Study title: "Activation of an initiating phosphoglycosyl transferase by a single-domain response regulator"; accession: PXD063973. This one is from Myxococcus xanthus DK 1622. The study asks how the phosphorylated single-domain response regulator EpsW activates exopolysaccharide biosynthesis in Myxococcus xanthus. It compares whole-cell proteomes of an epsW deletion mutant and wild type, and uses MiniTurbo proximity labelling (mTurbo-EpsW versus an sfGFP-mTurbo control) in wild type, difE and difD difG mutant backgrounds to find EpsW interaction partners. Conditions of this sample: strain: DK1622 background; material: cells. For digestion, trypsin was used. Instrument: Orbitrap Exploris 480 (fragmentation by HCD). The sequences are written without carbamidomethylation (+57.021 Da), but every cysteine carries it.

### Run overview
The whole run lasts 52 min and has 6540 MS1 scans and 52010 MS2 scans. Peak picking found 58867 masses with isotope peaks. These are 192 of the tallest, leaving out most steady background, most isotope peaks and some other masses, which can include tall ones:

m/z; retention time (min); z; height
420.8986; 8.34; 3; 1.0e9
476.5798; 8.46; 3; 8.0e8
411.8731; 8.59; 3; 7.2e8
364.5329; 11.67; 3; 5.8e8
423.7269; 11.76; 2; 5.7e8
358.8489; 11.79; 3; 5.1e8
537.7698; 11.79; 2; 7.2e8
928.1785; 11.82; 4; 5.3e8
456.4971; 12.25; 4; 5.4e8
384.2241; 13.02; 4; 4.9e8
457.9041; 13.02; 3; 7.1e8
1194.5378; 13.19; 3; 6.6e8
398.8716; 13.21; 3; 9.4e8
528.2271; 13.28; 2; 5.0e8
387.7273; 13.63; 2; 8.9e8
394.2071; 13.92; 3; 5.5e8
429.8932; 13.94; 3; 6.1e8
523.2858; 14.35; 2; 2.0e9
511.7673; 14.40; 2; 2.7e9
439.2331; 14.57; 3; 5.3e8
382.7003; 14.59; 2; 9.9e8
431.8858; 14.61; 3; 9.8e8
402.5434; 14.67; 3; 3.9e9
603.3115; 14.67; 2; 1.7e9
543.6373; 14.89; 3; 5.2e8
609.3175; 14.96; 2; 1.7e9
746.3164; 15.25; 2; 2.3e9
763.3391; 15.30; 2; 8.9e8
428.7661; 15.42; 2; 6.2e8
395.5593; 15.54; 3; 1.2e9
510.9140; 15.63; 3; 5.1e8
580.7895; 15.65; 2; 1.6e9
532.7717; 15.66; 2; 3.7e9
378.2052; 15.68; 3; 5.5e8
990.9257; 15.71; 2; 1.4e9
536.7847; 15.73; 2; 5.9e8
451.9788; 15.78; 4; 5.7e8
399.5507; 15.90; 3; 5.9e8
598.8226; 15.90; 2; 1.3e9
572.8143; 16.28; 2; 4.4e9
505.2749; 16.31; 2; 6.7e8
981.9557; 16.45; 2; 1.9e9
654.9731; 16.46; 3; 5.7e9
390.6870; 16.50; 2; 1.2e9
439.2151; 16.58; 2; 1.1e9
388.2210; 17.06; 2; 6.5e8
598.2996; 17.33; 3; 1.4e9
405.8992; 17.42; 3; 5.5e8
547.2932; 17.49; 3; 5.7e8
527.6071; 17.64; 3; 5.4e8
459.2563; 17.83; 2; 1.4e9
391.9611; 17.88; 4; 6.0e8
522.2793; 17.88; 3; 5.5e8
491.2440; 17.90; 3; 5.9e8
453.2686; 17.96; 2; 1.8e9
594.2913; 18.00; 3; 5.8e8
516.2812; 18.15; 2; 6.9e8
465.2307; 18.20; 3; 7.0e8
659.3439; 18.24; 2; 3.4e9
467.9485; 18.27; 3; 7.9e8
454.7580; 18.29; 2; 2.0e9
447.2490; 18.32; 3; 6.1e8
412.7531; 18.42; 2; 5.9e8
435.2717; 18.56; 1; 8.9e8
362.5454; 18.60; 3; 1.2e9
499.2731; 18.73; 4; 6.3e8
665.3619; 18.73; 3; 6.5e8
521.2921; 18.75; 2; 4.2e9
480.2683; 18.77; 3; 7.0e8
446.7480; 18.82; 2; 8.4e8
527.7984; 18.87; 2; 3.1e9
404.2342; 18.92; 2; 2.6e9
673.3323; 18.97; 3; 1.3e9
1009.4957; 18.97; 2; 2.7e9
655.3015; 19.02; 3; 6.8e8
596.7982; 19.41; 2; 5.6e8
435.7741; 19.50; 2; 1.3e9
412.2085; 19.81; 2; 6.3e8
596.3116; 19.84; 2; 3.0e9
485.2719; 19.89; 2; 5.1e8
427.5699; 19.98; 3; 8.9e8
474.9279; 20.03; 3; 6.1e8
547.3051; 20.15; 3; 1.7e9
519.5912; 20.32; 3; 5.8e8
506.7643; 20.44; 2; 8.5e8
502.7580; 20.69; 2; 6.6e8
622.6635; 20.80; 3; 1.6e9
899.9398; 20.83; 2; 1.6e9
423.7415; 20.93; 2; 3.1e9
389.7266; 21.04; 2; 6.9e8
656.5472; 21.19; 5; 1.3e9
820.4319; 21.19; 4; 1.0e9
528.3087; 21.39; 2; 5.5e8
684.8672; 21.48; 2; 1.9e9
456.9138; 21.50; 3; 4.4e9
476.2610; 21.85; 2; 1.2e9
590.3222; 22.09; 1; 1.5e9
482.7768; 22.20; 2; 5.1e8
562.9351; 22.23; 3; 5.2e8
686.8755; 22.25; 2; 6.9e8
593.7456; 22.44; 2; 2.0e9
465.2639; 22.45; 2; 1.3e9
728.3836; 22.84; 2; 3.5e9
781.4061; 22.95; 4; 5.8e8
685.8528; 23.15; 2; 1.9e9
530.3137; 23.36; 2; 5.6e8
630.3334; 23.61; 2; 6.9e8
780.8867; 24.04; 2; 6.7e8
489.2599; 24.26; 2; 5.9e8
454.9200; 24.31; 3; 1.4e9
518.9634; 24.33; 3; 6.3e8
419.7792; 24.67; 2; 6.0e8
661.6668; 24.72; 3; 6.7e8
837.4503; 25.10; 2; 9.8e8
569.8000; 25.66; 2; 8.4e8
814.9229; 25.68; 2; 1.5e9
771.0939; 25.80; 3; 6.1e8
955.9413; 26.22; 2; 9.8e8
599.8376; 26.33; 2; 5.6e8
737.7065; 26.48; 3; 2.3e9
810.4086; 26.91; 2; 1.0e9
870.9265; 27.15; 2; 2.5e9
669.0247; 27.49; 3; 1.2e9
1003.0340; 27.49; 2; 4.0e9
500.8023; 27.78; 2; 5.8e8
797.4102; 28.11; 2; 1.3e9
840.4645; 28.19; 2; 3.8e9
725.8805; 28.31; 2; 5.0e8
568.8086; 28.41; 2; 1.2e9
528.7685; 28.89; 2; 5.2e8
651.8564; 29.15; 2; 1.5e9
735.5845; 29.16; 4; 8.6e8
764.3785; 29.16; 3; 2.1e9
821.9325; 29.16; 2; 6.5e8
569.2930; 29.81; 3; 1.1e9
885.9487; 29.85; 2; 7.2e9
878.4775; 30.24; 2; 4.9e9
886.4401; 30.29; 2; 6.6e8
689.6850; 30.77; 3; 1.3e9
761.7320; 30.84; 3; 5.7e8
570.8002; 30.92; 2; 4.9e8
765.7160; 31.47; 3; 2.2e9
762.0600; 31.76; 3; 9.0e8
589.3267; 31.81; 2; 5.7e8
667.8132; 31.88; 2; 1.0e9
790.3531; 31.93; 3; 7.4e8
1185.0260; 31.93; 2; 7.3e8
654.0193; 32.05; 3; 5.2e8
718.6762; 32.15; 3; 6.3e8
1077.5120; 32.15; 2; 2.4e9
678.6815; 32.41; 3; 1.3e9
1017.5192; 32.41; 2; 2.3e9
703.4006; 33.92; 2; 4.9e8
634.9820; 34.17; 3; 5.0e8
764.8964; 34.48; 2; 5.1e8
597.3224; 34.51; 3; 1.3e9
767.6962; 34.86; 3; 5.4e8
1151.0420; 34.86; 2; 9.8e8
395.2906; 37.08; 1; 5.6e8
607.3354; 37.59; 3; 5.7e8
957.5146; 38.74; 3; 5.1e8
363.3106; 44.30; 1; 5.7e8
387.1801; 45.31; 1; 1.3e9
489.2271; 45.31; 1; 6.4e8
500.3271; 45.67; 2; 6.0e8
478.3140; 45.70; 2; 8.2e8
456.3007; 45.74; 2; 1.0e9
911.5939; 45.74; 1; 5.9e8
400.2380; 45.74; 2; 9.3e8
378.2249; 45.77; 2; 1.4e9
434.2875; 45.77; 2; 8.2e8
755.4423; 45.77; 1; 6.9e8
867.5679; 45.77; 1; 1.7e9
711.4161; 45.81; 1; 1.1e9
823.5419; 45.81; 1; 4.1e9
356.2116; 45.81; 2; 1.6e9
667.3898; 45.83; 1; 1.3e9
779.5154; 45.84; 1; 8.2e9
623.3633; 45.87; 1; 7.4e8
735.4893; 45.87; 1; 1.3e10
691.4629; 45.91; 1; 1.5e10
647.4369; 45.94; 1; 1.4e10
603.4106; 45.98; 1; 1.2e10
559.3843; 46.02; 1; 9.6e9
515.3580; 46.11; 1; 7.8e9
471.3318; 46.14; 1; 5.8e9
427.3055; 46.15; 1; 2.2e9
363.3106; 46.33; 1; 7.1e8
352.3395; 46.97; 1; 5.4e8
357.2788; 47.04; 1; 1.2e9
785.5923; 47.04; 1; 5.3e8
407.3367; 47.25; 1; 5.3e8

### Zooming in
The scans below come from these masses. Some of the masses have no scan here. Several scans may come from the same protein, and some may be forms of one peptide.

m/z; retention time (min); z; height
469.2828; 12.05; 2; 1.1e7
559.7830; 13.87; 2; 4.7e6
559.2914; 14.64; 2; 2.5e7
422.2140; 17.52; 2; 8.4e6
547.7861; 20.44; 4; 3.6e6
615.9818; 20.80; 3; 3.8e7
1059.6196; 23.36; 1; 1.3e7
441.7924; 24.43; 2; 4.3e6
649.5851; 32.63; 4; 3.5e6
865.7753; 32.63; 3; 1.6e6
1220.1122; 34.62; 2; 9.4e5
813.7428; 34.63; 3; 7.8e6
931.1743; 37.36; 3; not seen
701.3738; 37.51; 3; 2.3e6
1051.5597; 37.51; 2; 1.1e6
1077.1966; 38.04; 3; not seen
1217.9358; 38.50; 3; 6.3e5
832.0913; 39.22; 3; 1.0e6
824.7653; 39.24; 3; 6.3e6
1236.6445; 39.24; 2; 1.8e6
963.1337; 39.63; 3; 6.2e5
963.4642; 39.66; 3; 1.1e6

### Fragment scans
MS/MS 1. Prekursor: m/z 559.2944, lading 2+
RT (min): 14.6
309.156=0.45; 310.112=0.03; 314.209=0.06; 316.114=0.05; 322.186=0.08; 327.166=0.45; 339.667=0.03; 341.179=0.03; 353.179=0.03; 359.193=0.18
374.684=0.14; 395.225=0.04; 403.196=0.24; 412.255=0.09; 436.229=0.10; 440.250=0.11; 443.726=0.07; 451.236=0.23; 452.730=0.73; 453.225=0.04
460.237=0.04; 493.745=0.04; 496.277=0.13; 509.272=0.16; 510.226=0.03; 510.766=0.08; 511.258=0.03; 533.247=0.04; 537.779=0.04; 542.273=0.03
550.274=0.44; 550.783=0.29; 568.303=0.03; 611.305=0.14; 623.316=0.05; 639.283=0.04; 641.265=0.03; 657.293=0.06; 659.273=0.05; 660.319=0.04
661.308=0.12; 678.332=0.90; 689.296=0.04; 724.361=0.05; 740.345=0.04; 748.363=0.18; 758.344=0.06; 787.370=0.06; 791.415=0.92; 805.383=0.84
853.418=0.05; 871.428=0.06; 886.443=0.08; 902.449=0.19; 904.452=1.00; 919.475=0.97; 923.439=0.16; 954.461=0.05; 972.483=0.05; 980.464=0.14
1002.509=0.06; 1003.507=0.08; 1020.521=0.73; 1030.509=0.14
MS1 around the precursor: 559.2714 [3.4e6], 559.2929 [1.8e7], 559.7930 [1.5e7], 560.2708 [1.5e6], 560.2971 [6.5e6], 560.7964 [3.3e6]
Fragment assignments:
322.19 y2
436.23 y3
550.27 y4
678.33 y5
339.67 y5^2
791.42 y6
919.48 y7
460.24 y7^2
1020.52 y8
510.77 y8^2
327.17 b3
440.25 b4
568.30 b5
533.25 y4-NH3
661.31 y5-NH3
902.45 y7-NH3
1002.51 y8-H2O
309.16 b3-H2O
412.26 a4
550.78 precursor-NH3^2
Best match: PTQIQNNFR, fairly confident
Protein: DNA-directed RNA polymerase subunit beta (rpoB, Q1D7U3)

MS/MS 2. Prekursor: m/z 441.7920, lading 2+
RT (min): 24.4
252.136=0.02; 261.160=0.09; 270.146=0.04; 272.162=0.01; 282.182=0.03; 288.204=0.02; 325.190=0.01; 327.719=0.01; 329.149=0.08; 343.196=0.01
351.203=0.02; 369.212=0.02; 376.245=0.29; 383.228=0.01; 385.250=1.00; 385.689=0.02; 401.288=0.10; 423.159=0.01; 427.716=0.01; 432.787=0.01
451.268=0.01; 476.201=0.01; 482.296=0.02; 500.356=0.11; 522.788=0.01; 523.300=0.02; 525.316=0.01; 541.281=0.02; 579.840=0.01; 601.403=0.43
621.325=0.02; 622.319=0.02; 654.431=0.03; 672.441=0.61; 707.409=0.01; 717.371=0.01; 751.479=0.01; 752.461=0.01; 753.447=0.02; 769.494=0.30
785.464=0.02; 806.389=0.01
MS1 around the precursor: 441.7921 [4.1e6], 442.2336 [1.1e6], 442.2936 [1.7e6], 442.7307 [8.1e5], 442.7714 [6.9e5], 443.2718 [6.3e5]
Fragment assignments:
288.20 y2
401.29 y3
500.36 y4
601.40 y5
672.44 y6
769.49 y7
385.25 y7^2
282.18 b3
383.23 b4
482.30 b5
654.43 y6-H2O
327.72 y6-H2O^2
751.48 y7-H2O
752.46 y7-NH3
376.25 y7-H2O^2
432.79 precursor-H2O^2
252.14 int(PAT-H2O)
270.15 int(PAT)
272.16 int(ATV)
369.21 int(PATV)
Best match: LPATVLIR, confident
Protein: DNA-directed RNA polymerase subunit beta (rpoB, Q1D7U3)

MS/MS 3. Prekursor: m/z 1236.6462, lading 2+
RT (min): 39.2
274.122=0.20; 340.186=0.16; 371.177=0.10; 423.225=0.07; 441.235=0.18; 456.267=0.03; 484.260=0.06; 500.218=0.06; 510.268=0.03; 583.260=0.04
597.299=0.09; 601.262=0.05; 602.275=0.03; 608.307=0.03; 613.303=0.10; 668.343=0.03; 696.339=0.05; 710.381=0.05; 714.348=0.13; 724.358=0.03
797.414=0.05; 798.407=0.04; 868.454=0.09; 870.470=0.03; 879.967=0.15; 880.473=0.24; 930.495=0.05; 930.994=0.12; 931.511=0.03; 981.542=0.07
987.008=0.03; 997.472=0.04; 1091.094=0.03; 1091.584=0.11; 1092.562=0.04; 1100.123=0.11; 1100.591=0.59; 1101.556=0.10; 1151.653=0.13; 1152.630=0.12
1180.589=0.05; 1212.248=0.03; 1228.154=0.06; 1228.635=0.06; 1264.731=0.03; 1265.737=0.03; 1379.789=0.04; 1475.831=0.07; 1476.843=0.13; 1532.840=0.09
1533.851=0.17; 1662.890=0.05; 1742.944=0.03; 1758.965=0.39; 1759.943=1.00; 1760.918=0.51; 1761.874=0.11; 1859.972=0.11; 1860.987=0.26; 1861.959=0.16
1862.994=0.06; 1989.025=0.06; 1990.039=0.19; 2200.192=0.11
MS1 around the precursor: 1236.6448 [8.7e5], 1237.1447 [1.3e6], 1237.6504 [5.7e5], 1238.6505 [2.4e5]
Fragment assignments:
510.27 y4
597.30 y5
710.38 y6
797.41 y7
868.45 y8
981.54 y9
1151.65 y11
1264.73 y12
1475.83 y14
1532.84 y15
1758.97 y17
879.97 y17^2
1859.97 y18
930.50 y18^2
1989.03 y19
274.12 b2
371.18 b3
484.26 b4
613.30 b5
714.35 b6
997.47 b9
1091.09 y21-H2O^2
1091.58 y21-NH3^2
696.34 b6-H2O
456.27 a4
1228.15 precursor-NH3^2
340.19 int(PIE)
441.24 int(PIET)
500.22 int(CPIE)
608.31 int(PEGPNI)
880.47 y17^2 isotope
1265.74 y12 isotope
1533.85 y15 isotope
Best match: ICPIETPEGPNIGLIASLSTYAR, confident
Protein: DNA-directed RNA polymerase subunit beta (rpoB, Q1D7U3)

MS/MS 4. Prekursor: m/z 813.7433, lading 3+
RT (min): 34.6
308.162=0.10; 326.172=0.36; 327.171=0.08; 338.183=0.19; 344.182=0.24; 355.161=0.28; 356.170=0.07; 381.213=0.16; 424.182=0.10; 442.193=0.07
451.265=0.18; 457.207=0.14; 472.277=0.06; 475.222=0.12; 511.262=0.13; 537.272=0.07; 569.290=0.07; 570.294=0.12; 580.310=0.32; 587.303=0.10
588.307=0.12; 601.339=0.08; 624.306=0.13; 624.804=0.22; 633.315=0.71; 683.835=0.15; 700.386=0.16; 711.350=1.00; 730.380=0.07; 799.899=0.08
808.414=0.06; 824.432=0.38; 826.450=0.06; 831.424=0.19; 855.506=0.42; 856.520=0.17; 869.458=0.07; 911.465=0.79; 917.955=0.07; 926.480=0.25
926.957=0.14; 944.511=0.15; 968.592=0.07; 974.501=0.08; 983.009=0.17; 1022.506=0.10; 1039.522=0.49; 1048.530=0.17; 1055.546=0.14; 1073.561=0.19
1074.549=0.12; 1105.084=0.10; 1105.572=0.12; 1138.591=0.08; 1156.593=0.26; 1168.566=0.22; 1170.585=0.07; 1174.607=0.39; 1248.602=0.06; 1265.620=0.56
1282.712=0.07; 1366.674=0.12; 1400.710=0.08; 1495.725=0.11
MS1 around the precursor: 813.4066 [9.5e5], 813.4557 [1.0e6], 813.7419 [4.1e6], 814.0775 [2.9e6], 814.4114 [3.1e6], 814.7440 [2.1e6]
Fragment assignments:
338.18 y2
451.27 y3
580.31 y4
711.35 y5
824.43 y6
911.47 y7
1039.52 y8
1168.57 y9
1265.62 y10
633.32 y10^2
1366.67 y11
683.84 y11^2
1495.73 y12
983.01 y16^2
1048.53 y17^2
1105.08 y18^2
344.18 b3
475.22 b4
588.31 b5
831.42 b7
944.51 b8
1073.56 b9
537.27 b9^2
1174.61 b10
1400.71 b12
808.41 b14^2
1022.51 y8-NH3
511.26 y8-H2O^2
1248.60 y10-NH3
624.31 y10-H2O^2
624.80 y10-NH3^2
917.96 y15-NH3^2
974.50 y16-NH3^2
326.17 b3-H2O
457.21 b4-H2O
570.29 b5-H2O
1055.55 b9-H2O
1156.59 b10-H2O
799.90 b14-NH3^2
355.16 int(PEQ)
442.19 int(PEQS)
472.28 int(KLET)
Best match: ETLMLDKLETPEQSIMEIYR, confident
Protein: DNA-directed RNA polymerase subunit beta (rpoB, Q1D7U3)

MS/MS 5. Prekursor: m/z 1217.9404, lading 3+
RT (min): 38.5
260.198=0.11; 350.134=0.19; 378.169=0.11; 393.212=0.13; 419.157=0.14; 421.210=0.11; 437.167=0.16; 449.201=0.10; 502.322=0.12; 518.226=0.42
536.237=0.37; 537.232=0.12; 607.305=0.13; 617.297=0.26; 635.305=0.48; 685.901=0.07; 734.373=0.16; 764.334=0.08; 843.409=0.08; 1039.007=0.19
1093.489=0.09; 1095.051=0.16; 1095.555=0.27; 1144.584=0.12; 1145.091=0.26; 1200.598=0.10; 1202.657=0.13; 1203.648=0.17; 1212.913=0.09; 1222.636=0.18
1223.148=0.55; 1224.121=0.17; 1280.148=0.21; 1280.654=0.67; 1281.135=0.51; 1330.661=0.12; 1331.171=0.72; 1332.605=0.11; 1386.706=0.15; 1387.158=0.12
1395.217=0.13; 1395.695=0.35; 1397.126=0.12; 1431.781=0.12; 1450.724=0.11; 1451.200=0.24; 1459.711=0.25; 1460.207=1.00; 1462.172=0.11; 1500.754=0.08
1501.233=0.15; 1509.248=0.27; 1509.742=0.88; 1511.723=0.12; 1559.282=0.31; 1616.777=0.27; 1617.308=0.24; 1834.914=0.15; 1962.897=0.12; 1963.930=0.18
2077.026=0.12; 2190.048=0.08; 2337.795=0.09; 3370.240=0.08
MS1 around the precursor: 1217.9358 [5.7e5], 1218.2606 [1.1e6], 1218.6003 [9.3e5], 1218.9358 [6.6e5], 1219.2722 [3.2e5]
Fragment assignments:
260.20 y2
502.32 y4
1203.65 y10
1431.78 y12
1963.93 y16
2077.03 y17
1039.01 y17^2
2190.05 y18
1095.56 y18^2
1145.09 y19^2
1223.15 y21^2
1280.15 y22^2
1330.66 y23^2
1395.22 y24^2
1459.71 y25^2
1509.25 y26^2
421.21 b4
536.24 b5
635.31 b6
734.37 b7
1093.49 b10
1450.72 y25-H2O^2
1451.20 y25-NH3^2
1500.75 y26-NH3^2
518.23 b5-H2O
617.30 b6-H2O
393.21 a4
350.13 int(AYD)
378.17 int(YDV)
437.17 int(SAYD)
449.20 int(AYDV)
1509.74 y26^2 isotope
Best match: VSAYDVVEETNGVVLLECNEEVTQ[+0.9840]EKVDELLK, tentative; VSAYDVVEETNGVVLLECN[+0.9840]EEVTQEKVDELLK, tentative
Protein: DNA-directed RNA polymerase subunit beta (rpoB, Q1D7U3)

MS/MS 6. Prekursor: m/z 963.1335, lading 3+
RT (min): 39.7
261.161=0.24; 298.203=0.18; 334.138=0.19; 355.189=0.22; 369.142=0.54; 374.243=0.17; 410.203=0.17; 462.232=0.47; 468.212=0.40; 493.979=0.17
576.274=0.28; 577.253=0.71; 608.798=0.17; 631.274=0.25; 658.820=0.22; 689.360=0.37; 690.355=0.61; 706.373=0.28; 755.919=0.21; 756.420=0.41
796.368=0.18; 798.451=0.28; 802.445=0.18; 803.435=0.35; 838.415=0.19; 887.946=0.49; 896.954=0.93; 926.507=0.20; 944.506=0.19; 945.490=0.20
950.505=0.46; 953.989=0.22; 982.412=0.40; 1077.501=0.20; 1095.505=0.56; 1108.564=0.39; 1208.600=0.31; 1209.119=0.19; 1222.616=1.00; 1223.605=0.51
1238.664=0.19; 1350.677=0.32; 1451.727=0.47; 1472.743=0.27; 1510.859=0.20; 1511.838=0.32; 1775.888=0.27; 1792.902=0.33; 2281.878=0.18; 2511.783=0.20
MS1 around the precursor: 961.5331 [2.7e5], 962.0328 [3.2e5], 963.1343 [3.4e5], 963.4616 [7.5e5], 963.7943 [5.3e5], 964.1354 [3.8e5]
Fragment assignments:
462.23 y4
577.25 y5
690.36 y6
803.44 y7
950.51 y8
1108.56 y10
1222.62 y11
1350.68 y12
1451.73 y13
1792.90 y16
896.95 y16^2
796.37 b6
982.41 b8
1095.51 b9
1775.89 y16-NH3
887.95 y16-H2O^2
944.51 y17-H2O^2
369.14 b3-H2O
468.21 b4-H2O
631.27 b5-H2O
1077.50 b9-H2O
261.16 int(FI)
374.24 int(FII)
Best match: EQEVYFGEIPLMTQNGTFIIN[+0.9840]GTER, fairly confident
Protein: DNA-directed RNA polymerase subunit beta (rpoB, Q1D7U3)

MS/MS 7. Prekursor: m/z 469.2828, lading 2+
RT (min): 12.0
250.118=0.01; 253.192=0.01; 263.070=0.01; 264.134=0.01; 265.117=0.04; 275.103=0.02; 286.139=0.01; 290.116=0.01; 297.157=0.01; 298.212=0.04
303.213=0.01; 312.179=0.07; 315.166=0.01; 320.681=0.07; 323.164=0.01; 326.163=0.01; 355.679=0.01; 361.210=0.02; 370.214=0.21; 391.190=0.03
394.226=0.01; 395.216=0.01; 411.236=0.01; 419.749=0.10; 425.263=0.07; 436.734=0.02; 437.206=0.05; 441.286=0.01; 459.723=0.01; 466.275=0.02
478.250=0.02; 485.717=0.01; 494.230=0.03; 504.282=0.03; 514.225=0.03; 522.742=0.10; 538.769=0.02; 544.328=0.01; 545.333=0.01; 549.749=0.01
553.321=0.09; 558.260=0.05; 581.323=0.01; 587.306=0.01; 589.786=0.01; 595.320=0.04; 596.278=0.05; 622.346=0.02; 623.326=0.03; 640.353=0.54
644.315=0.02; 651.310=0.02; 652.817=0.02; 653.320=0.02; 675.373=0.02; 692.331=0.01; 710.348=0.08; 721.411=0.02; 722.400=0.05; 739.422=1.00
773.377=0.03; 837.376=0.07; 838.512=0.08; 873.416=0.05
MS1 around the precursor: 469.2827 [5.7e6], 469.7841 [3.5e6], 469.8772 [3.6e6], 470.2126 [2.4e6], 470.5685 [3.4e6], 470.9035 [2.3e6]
Fragment assignments:
312.18 y2
425.26 y3
553.32 y4
640.35 y5
320.68 y5^2
739.42 y6
370.21 y6^2
419.75 y7^2
298.21 b3
622.35 y5-H2O
623.33 y5-NH3
721.41 y6-H2O
722.40 y6-NH3
361.21 y6-H2O^2
411.24 y7-NH3^2
297.16 int(VSQ-H2O)
315.17 int(VSQ)
Best match: VVVSQLHR, confident
Protein: DNA-directed RNA polymerase subunit beta (rpoB, Q1D7U3)
Further peaks fit a co-eluting peptide: EYAGNYDEYKR, 3+, precursor 469.88. Ions: y2 303.21, y3 466.28, y4 595.32, y5 710.35, y6 873.42

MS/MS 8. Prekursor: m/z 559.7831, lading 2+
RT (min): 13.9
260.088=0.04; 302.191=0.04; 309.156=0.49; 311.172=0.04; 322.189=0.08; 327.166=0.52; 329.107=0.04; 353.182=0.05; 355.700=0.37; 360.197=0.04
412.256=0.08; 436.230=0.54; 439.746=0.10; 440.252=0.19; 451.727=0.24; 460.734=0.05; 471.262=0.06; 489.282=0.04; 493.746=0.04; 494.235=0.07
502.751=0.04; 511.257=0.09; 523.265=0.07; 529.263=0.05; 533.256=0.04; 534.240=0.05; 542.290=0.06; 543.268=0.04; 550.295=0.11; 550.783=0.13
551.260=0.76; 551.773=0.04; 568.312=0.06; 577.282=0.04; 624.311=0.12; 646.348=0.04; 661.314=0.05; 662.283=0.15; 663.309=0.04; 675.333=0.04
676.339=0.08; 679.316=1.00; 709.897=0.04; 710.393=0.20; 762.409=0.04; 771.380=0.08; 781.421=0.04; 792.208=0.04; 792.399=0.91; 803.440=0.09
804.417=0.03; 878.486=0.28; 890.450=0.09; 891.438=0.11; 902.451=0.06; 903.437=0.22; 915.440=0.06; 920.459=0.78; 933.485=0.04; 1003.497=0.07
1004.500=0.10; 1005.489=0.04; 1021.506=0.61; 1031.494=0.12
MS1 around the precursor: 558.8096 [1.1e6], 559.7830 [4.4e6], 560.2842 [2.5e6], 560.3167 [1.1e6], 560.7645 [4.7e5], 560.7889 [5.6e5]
Compared with scan 1, this peptide measures about 0.98 Da heavier. Recurring here: that scan's b3, b4, b5, y2 and y3. Moved by the same mass, divided by the ion's charge: that scan's y4 to 551.26, y5 to 679.32, y6 to 792.40, y7 to 920.46, y7^2 to 460.73.
Fragment assignments:
322.19 y2
436.23 y3
551.26 y4
679.32 y5
792.40 y6
920.46 y7
460.73 y7^2
1021.51 y8
511.26 y8^2
327.17 b3
440.25 b4
568.31 b5
662.28 y5-NH3
903.44 y7-NH3
1003.50 y8-H2O
309.16 b3-H2O
550.30 b5-H2O
412.26 a4
550.78 precursor-H2O^2
Best match: PTQIQN[+0.9840]NFR, confident
Protein: DNA-directed RNA polymerase subunit beta (rpoB, Q1D7U3)

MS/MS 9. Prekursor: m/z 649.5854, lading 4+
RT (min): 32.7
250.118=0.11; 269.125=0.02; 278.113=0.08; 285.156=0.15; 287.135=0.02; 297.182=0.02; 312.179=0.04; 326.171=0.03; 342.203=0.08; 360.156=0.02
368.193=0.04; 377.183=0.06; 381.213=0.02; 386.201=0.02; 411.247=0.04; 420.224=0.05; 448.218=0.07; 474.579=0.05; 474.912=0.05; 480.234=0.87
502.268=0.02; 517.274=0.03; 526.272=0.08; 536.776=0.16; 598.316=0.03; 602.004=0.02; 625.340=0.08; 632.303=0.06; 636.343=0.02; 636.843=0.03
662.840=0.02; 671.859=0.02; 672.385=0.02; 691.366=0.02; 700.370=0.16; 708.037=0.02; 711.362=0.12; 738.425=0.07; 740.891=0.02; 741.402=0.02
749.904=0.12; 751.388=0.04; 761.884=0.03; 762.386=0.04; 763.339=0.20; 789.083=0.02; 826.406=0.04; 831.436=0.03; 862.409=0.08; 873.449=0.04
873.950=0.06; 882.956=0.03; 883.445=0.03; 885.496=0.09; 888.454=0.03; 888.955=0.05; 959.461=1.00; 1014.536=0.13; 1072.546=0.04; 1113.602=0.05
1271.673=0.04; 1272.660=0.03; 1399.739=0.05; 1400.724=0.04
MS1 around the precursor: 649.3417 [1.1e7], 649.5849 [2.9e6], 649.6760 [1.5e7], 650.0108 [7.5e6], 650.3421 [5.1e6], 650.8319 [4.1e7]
Compared with scan 4, the neutral mass is about 156.10 Da heavier. The peaks in common include that scan's b7 and b12. Shifted by that mass, divided by the ion's charge: that scan's y10^2 to 711.36 (y11^2 here), y11^2 to 761.88 (y12^2 here).
Fragment assignments:
598.32 y9^2
662.84 y10^2
711.36 y11^2
474.58 y11^3
761.88 y12^2
826.41 y13^2
882.96 y14^2
751.39 y18^3
789.08 y19^3
831.44 b7
1271.67 b11
636.34 b11^2
1400.72 b12
873.95 y14-H2O^2
326.17 b3-H2O
474.91 y11^3 isotope
636.84 b11^2 isotope
762.39 y12^2 isotope
Best match: ETLMLDKLETPEQSIMEIYRR, fairly confident
Protein: DNA-directed RNA polymerase subunit beta (rpoB, Q1D7U3)

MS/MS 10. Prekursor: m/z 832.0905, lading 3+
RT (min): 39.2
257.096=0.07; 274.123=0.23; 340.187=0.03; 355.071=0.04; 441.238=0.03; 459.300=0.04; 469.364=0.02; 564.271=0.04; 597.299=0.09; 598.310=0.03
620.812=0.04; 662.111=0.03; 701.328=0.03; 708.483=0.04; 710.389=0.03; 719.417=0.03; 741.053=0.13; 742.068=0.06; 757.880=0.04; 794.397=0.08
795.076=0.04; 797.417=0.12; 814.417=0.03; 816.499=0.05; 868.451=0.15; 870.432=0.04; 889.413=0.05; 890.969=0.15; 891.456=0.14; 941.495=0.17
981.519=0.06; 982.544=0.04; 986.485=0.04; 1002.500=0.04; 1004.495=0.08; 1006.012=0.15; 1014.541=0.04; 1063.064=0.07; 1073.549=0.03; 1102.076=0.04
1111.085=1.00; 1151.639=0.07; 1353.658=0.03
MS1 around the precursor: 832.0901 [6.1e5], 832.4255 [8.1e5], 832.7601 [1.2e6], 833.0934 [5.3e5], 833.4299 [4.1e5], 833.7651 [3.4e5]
Fragment assignments:
597.30 y5
710.39 y6
797.42 y7
868.45 y8
981.52 y9
1151.64 y11
890.97 y17^2
941.50 y18^2
1006.01 y19^2
1111.09 y21^2
741.05 y21^3
794.40 y22^3
274.12 b2
1102.08 y21-H2O^2
340.19 int(PIE)
441.24 int(PIET)
Best match: ICPIETPEGPNIGLIASLSTYAR with a sodium ion in place of a proton (+21.982 Da) (unlocalised), tentative
Protein: DNA-directed RNA polymerase subunit beta (rpoB, Q1D7U3), if the peptide is right

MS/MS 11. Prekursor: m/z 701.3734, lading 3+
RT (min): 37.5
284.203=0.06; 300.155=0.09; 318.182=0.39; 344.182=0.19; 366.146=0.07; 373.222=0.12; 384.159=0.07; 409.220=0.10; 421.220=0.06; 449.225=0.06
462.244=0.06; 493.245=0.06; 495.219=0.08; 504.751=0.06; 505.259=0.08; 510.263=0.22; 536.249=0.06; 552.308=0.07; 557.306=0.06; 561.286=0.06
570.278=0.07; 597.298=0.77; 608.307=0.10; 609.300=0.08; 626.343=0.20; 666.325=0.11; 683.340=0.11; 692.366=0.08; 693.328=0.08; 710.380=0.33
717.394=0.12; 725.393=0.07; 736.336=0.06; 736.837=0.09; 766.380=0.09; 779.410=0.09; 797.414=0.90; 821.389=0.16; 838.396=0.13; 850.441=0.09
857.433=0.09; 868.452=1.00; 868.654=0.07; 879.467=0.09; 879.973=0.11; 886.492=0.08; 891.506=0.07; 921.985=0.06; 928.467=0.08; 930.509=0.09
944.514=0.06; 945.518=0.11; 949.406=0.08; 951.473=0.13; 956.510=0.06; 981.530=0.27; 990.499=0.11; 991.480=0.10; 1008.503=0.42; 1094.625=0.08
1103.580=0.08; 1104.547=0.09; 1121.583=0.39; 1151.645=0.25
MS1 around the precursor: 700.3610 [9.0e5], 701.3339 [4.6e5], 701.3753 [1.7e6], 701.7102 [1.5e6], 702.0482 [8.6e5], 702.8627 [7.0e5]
Compared with scan 3, this peptide measures about 370.18 Da lighter. Shared peaks include scan 3's y5, y6, y7, y8, y9, y11, y17^2 and y18^2.
Fragment assignments:
409.22 y3
510.26 y4
597.30 y5
710.38 y6
797.41 y7
868.45 y8
981.53 y9
1094.63 y10
1151.65 y11
879.97 y17^2
930.51 y18^2
344.18 b3
570.28 b5
838.40 b8
951.47 b9
1008.50 b10
1121.58 b11
493.25 y4-NH3
692.37 y6-H2O
779.41 y7-H2O
850.44 y8-H2O
921.99 y18-NH3^2
990.50 b10-H2O
991.48 b10-NH3
1103.58 b11-H2O
1104.55 b11-NH3
495.22 int(PEGPN)
608.31 int(PEGPNI)
Best match: IETPEGPNIGLIASLSTYAR, confident
Protein: DNA-directed RNA polymerase subunit beta (rpoB, Q1D7U3)

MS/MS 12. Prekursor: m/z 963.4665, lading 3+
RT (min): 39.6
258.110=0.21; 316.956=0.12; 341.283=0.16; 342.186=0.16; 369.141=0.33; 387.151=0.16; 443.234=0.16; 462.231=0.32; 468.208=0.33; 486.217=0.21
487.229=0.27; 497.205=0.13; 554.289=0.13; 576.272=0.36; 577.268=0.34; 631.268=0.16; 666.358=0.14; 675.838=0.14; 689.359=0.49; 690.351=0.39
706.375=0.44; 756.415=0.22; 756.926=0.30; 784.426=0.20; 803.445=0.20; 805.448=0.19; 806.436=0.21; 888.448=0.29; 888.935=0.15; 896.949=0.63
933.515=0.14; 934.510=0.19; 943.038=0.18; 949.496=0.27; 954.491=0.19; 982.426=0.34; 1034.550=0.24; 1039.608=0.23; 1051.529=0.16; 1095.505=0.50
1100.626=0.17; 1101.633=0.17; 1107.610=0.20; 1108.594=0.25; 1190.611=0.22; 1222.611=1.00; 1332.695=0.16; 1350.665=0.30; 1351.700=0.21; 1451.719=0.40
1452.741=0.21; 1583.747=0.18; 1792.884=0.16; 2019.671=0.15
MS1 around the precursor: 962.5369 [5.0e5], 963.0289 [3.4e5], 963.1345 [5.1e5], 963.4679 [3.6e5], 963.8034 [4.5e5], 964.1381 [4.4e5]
Fragment assignments:
462.23 y4
576.27 y5
689.36 y6
949.50 y8
554.29 y10^2
1222.61 y11
1350.67 y12
675.84 y12^2
1451.72 y13
1792.88 y16
896.95 y16^2
258.11 b2
387.15 b3
486.22 b4
982.43 b8
1095.51 b9
784.43 y7-H2O
888.45 y16-NH3^2
369.14 b3-H2O
468.21 b4-H2O
631.27 b5-H2O
342.19 int(PLM)
443.23 int(PLMT)
497.21 int(YFGE)
Best match: EQEVYFGEIPLMTQN[+0.9840]GTFIINGTER with an M+1 precursor, fairly confident
Protein: DNA-directed RNA polymerase subunit beta (rpoB, Q1D7U3)

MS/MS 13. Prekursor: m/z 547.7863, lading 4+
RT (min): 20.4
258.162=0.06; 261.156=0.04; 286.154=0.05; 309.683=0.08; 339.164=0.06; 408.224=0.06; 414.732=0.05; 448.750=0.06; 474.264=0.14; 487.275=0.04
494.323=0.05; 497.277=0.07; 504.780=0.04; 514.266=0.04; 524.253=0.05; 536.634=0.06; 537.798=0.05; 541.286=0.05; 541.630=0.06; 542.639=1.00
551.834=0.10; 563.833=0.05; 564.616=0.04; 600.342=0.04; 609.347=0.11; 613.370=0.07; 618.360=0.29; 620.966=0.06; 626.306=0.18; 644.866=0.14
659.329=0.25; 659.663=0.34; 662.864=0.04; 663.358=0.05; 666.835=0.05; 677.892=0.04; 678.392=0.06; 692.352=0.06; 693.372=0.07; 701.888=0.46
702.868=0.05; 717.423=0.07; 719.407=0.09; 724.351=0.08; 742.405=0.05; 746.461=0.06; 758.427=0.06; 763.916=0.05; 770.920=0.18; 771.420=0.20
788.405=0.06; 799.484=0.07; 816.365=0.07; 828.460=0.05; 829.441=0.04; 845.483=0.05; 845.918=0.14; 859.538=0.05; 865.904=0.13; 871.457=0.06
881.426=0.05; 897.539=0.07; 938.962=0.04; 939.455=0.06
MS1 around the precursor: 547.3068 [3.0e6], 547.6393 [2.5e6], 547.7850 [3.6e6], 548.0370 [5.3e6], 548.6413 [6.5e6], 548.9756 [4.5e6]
Fragment assignments:
717.42 y6
845.48 y7
487.28 y9^2
537.80 y10^2
666.84 y12^2
724.35 y13^2
788.41 y14^2
845.92 y15^2
938.96 y16^2
626.31 y16^3
659.33 y17^3
692.35 y18^3
613.37 y5-NH3
828.46 y7-NH3
414.73 y7-NH3^2
659.66 y17^3 isotope
939.46 y16^2 isotope
Best match: LVVWDKDEETGAQSIRDVK, confident
Protein: DNA-directed RNA polymerase subunit beta (rpoB, Q1D7U3)
Further peaks fit a co-eluting peptide: QINADDKLKPIFGGK, 3+, precursor 548.64. Ions: y3 261.16, y4 408.22, y6 618.36, y7 746.46, y8 859.54

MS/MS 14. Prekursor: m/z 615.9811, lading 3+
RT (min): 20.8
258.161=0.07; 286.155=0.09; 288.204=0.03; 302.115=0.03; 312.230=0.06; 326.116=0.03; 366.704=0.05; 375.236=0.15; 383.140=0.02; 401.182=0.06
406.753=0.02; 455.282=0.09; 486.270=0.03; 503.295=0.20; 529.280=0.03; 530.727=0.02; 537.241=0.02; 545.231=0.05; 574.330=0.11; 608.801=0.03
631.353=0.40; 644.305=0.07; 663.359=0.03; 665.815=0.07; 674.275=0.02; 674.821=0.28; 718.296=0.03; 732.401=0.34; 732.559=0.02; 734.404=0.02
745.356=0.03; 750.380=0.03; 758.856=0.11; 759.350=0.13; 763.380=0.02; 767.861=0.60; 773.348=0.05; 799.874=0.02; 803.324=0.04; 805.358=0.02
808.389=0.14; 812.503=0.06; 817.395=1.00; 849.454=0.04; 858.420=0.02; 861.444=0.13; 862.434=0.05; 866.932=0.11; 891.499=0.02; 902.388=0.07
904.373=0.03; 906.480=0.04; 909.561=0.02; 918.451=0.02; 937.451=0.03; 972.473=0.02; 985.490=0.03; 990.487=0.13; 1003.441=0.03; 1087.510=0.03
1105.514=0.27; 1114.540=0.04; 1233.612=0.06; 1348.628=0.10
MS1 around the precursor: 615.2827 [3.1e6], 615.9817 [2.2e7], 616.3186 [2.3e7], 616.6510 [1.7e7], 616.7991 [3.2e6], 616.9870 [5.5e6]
Relative to scan 13, this peptide measures about 342.19 Da lighter. Shifted by that mass, divided by the ion's charge: that scan's y6 to 375.24 (y3 here), y7 to 503.30 (y4 here), y10^2 to 366.70 (y7^2 here), y15^2 to 674.82 (y12^2 here), y16^2 to 767.86 (y13^2 here).
Fragment assignments:
288.20 y2
375.24 y3
503.30 y4
574.33 y5
631.35 y6
732.40 y7
366.70 y7^2
861.44 y8
990.49 y9
1105.51 y10
1233.61 y11
1348.63 y12
674.82 y12^2
767.86 y13^2
817.40 y14^2
866.93 y15^2
312.23 b3
1114.54 b9
486.27 y4-NH3
972.47 y9-H2O
1087.51 y10-H2O
608.80 y11-NH3^2
665.82 y12-H2O^2
758.86 y13-H2O^2
759.35 y13-NH3^2
808.39 y14-H2O^2
858.42 y15-NH3^2
258.16 int(VW-CO)
286.16 int(VW)
302.12 int(WD)
401.18 int(VWD)
529.28 int(VWDK)
Best match: LVVWDKDEETGAQSIR, confident
Protein: DNA-directed RNA polymerase subunit beta (rpoB, Q1D7U3)

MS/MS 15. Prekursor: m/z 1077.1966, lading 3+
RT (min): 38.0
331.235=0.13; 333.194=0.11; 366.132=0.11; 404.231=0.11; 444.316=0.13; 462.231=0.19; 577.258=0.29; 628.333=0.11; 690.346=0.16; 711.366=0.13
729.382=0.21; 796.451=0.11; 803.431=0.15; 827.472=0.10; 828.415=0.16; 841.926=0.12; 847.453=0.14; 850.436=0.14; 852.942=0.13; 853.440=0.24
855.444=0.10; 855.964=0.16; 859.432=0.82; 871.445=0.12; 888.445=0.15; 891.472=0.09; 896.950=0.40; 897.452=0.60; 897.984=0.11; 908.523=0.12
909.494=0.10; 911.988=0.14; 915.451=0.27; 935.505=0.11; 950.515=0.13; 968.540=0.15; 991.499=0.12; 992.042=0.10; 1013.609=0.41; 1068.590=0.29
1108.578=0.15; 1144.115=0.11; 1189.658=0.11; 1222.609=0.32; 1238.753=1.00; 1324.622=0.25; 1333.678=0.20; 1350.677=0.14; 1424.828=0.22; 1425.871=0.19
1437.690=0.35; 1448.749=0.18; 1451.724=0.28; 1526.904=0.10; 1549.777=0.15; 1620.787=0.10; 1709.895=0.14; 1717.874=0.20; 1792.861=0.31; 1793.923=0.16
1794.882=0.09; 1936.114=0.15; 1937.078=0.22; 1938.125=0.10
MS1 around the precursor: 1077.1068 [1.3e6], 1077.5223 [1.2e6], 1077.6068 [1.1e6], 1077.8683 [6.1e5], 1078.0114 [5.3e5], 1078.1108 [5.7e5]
Compared with scan 6, this peptide measures about 342.19 Da heavier. Shared peaks include that scan's y6, y7, y8, y10, y11, y12, y13 and y16^2. Moved by the same mass: scan 6's b8 to 1324.62 (b11 here), b9 to 1437.69 (b12 here).
Fragment assignments:
462.23 y4
577.26 y5
690.35 y6
803.43 y7
950.52 y8
1108.58 y10
1222.61 y11
1350.68 y12
1451.72 y13
1792.86 y16
896.95 y16^2
828.42 b7
991.50 b8
1324.62 b11
1437.69 b12
888.45 y16-NH3^2
897.45 y16^2 isotope
Best match: DVKEQEVYFGEIPLMTQNGTFIIN[+0.9840]GTER, fairly confident
Protein: DNA-directed RNA polymerase subunit beta (rpoB, Q1D7U3)

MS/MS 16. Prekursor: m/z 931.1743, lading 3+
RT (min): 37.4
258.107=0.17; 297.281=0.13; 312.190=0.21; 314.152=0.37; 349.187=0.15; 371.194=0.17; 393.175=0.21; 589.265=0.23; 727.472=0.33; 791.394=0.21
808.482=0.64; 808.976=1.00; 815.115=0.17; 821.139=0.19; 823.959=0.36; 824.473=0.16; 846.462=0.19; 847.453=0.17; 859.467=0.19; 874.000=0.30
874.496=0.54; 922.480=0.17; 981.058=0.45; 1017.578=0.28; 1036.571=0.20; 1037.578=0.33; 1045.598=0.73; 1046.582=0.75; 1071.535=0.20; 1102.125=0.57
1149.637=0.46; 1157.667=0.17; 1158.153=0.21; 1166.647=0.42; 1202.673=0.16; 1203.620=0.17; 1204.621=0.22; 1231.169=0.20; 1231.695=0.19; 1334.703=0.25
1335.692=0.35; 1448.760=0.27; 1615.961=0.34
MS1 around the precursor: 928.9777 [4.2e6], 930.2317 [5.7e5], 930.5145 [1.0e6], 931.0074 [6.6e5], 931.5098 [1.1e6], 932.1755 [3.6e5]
Fragment assignments:
727.47 y7
1615.96 y15
808.48 y15^2
874.00 y16^2
981.06 y18^2
1045.60 y19^2
1102.13 y20^2
1166.65 y21^2
589.27 b5
1036.57 y19-H2O^2
1157.67 y21-H2O^2
1158.15 y21-NH3^2
314.15 b3-H2O
371.19 int(LQE)
874.50 y16^2 isotope
Best match: MSLQEIETLMPHDLINAKPVTAVIK, fairly confident
Protein: DNA-directed RNA polymerase subunit beta (rpoB, Q1D7U3)

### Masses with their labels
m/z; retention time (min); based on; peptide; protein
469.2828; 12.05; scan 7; VVVSQLHR; rpoB
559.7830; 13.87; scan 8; PTQIQN[+0.9840]NFR; rpoB
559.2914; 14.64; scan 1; PTQIQNNFR; rpoB
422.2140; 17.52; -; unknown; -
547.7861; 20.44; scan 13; LVVWDKDEETGAQSIRDVK; rpoB
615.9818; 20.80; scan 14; LVVWDKDEETGAQSIR; rpoB
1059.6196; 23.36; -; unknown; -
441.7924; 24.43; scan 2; LPATVLIR; rpoB
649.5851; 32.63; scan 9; ETLMLDKLETPEQSIMEIYRR; rpoB
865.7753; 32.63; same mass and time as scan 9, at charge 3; ETLMLDKLETPEQSIMEIYRR; rpoB
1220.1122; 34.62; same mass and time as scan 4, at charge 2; ETLMLDKLETPEQSIMEIYR; rpoB
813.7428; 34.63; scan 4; ETLMLDKLETPEQSIMEIYR; rpoB
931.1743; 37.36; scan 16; MSLQEIETLMPHDLINAKPVTAVIK; rpoB
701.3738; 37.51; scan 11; IETPEGPNIGLIASLSTYAR; rpoB
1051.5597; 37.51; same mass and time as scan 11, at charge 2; IETPEGPNIGLIASLSTYAR; rpoB
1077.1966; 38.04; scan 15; DVKEQEVYFGEIPLMTQNGTFIIN[+0.9840]GTER; rpoB
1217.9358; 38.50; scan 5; VSAYDVVEETNGVVLLECNEEVTQ[+0.9840]EKVDELLK (site uncertain); rpoB
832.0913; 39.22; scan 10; ICPIETPEGPNIGLIASLSTYAR with a sodium ion in place of a proton (+21.982 Da) (unlocalised) (only a guess); rpoB, if the peptide is right
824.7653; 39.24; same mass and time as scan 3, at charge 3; ICPIETPEGPNIGLIASLSTYAR; rpoB
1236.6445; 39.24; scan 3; ICPIETPEGPNIGLIASLSTYAR; rpoB
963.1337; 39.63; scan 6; EQEVYFGEIPLMTQNGTFIIN[+0.9840]GTER; rpoB
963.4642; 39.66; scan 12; EQEVYFGEIPLMTQN[+0.9840]GTFIINGTER with an M+1 precursor; rpoB

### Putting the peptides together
- Scans 1, 2, 3, 4, 5, 6, 7, 8, 9, 11, 12, 13, 14, 15 and 16: 13 peptides of DNA-directed RNA polymerase subunit beta (rpoB, Q1D7U3). These scans cover residues 2-10, 106-157, 210-217, 318-349, 371-391, 501-525 and 580-602 of its 1408 residues. Scan 10 may belong here too.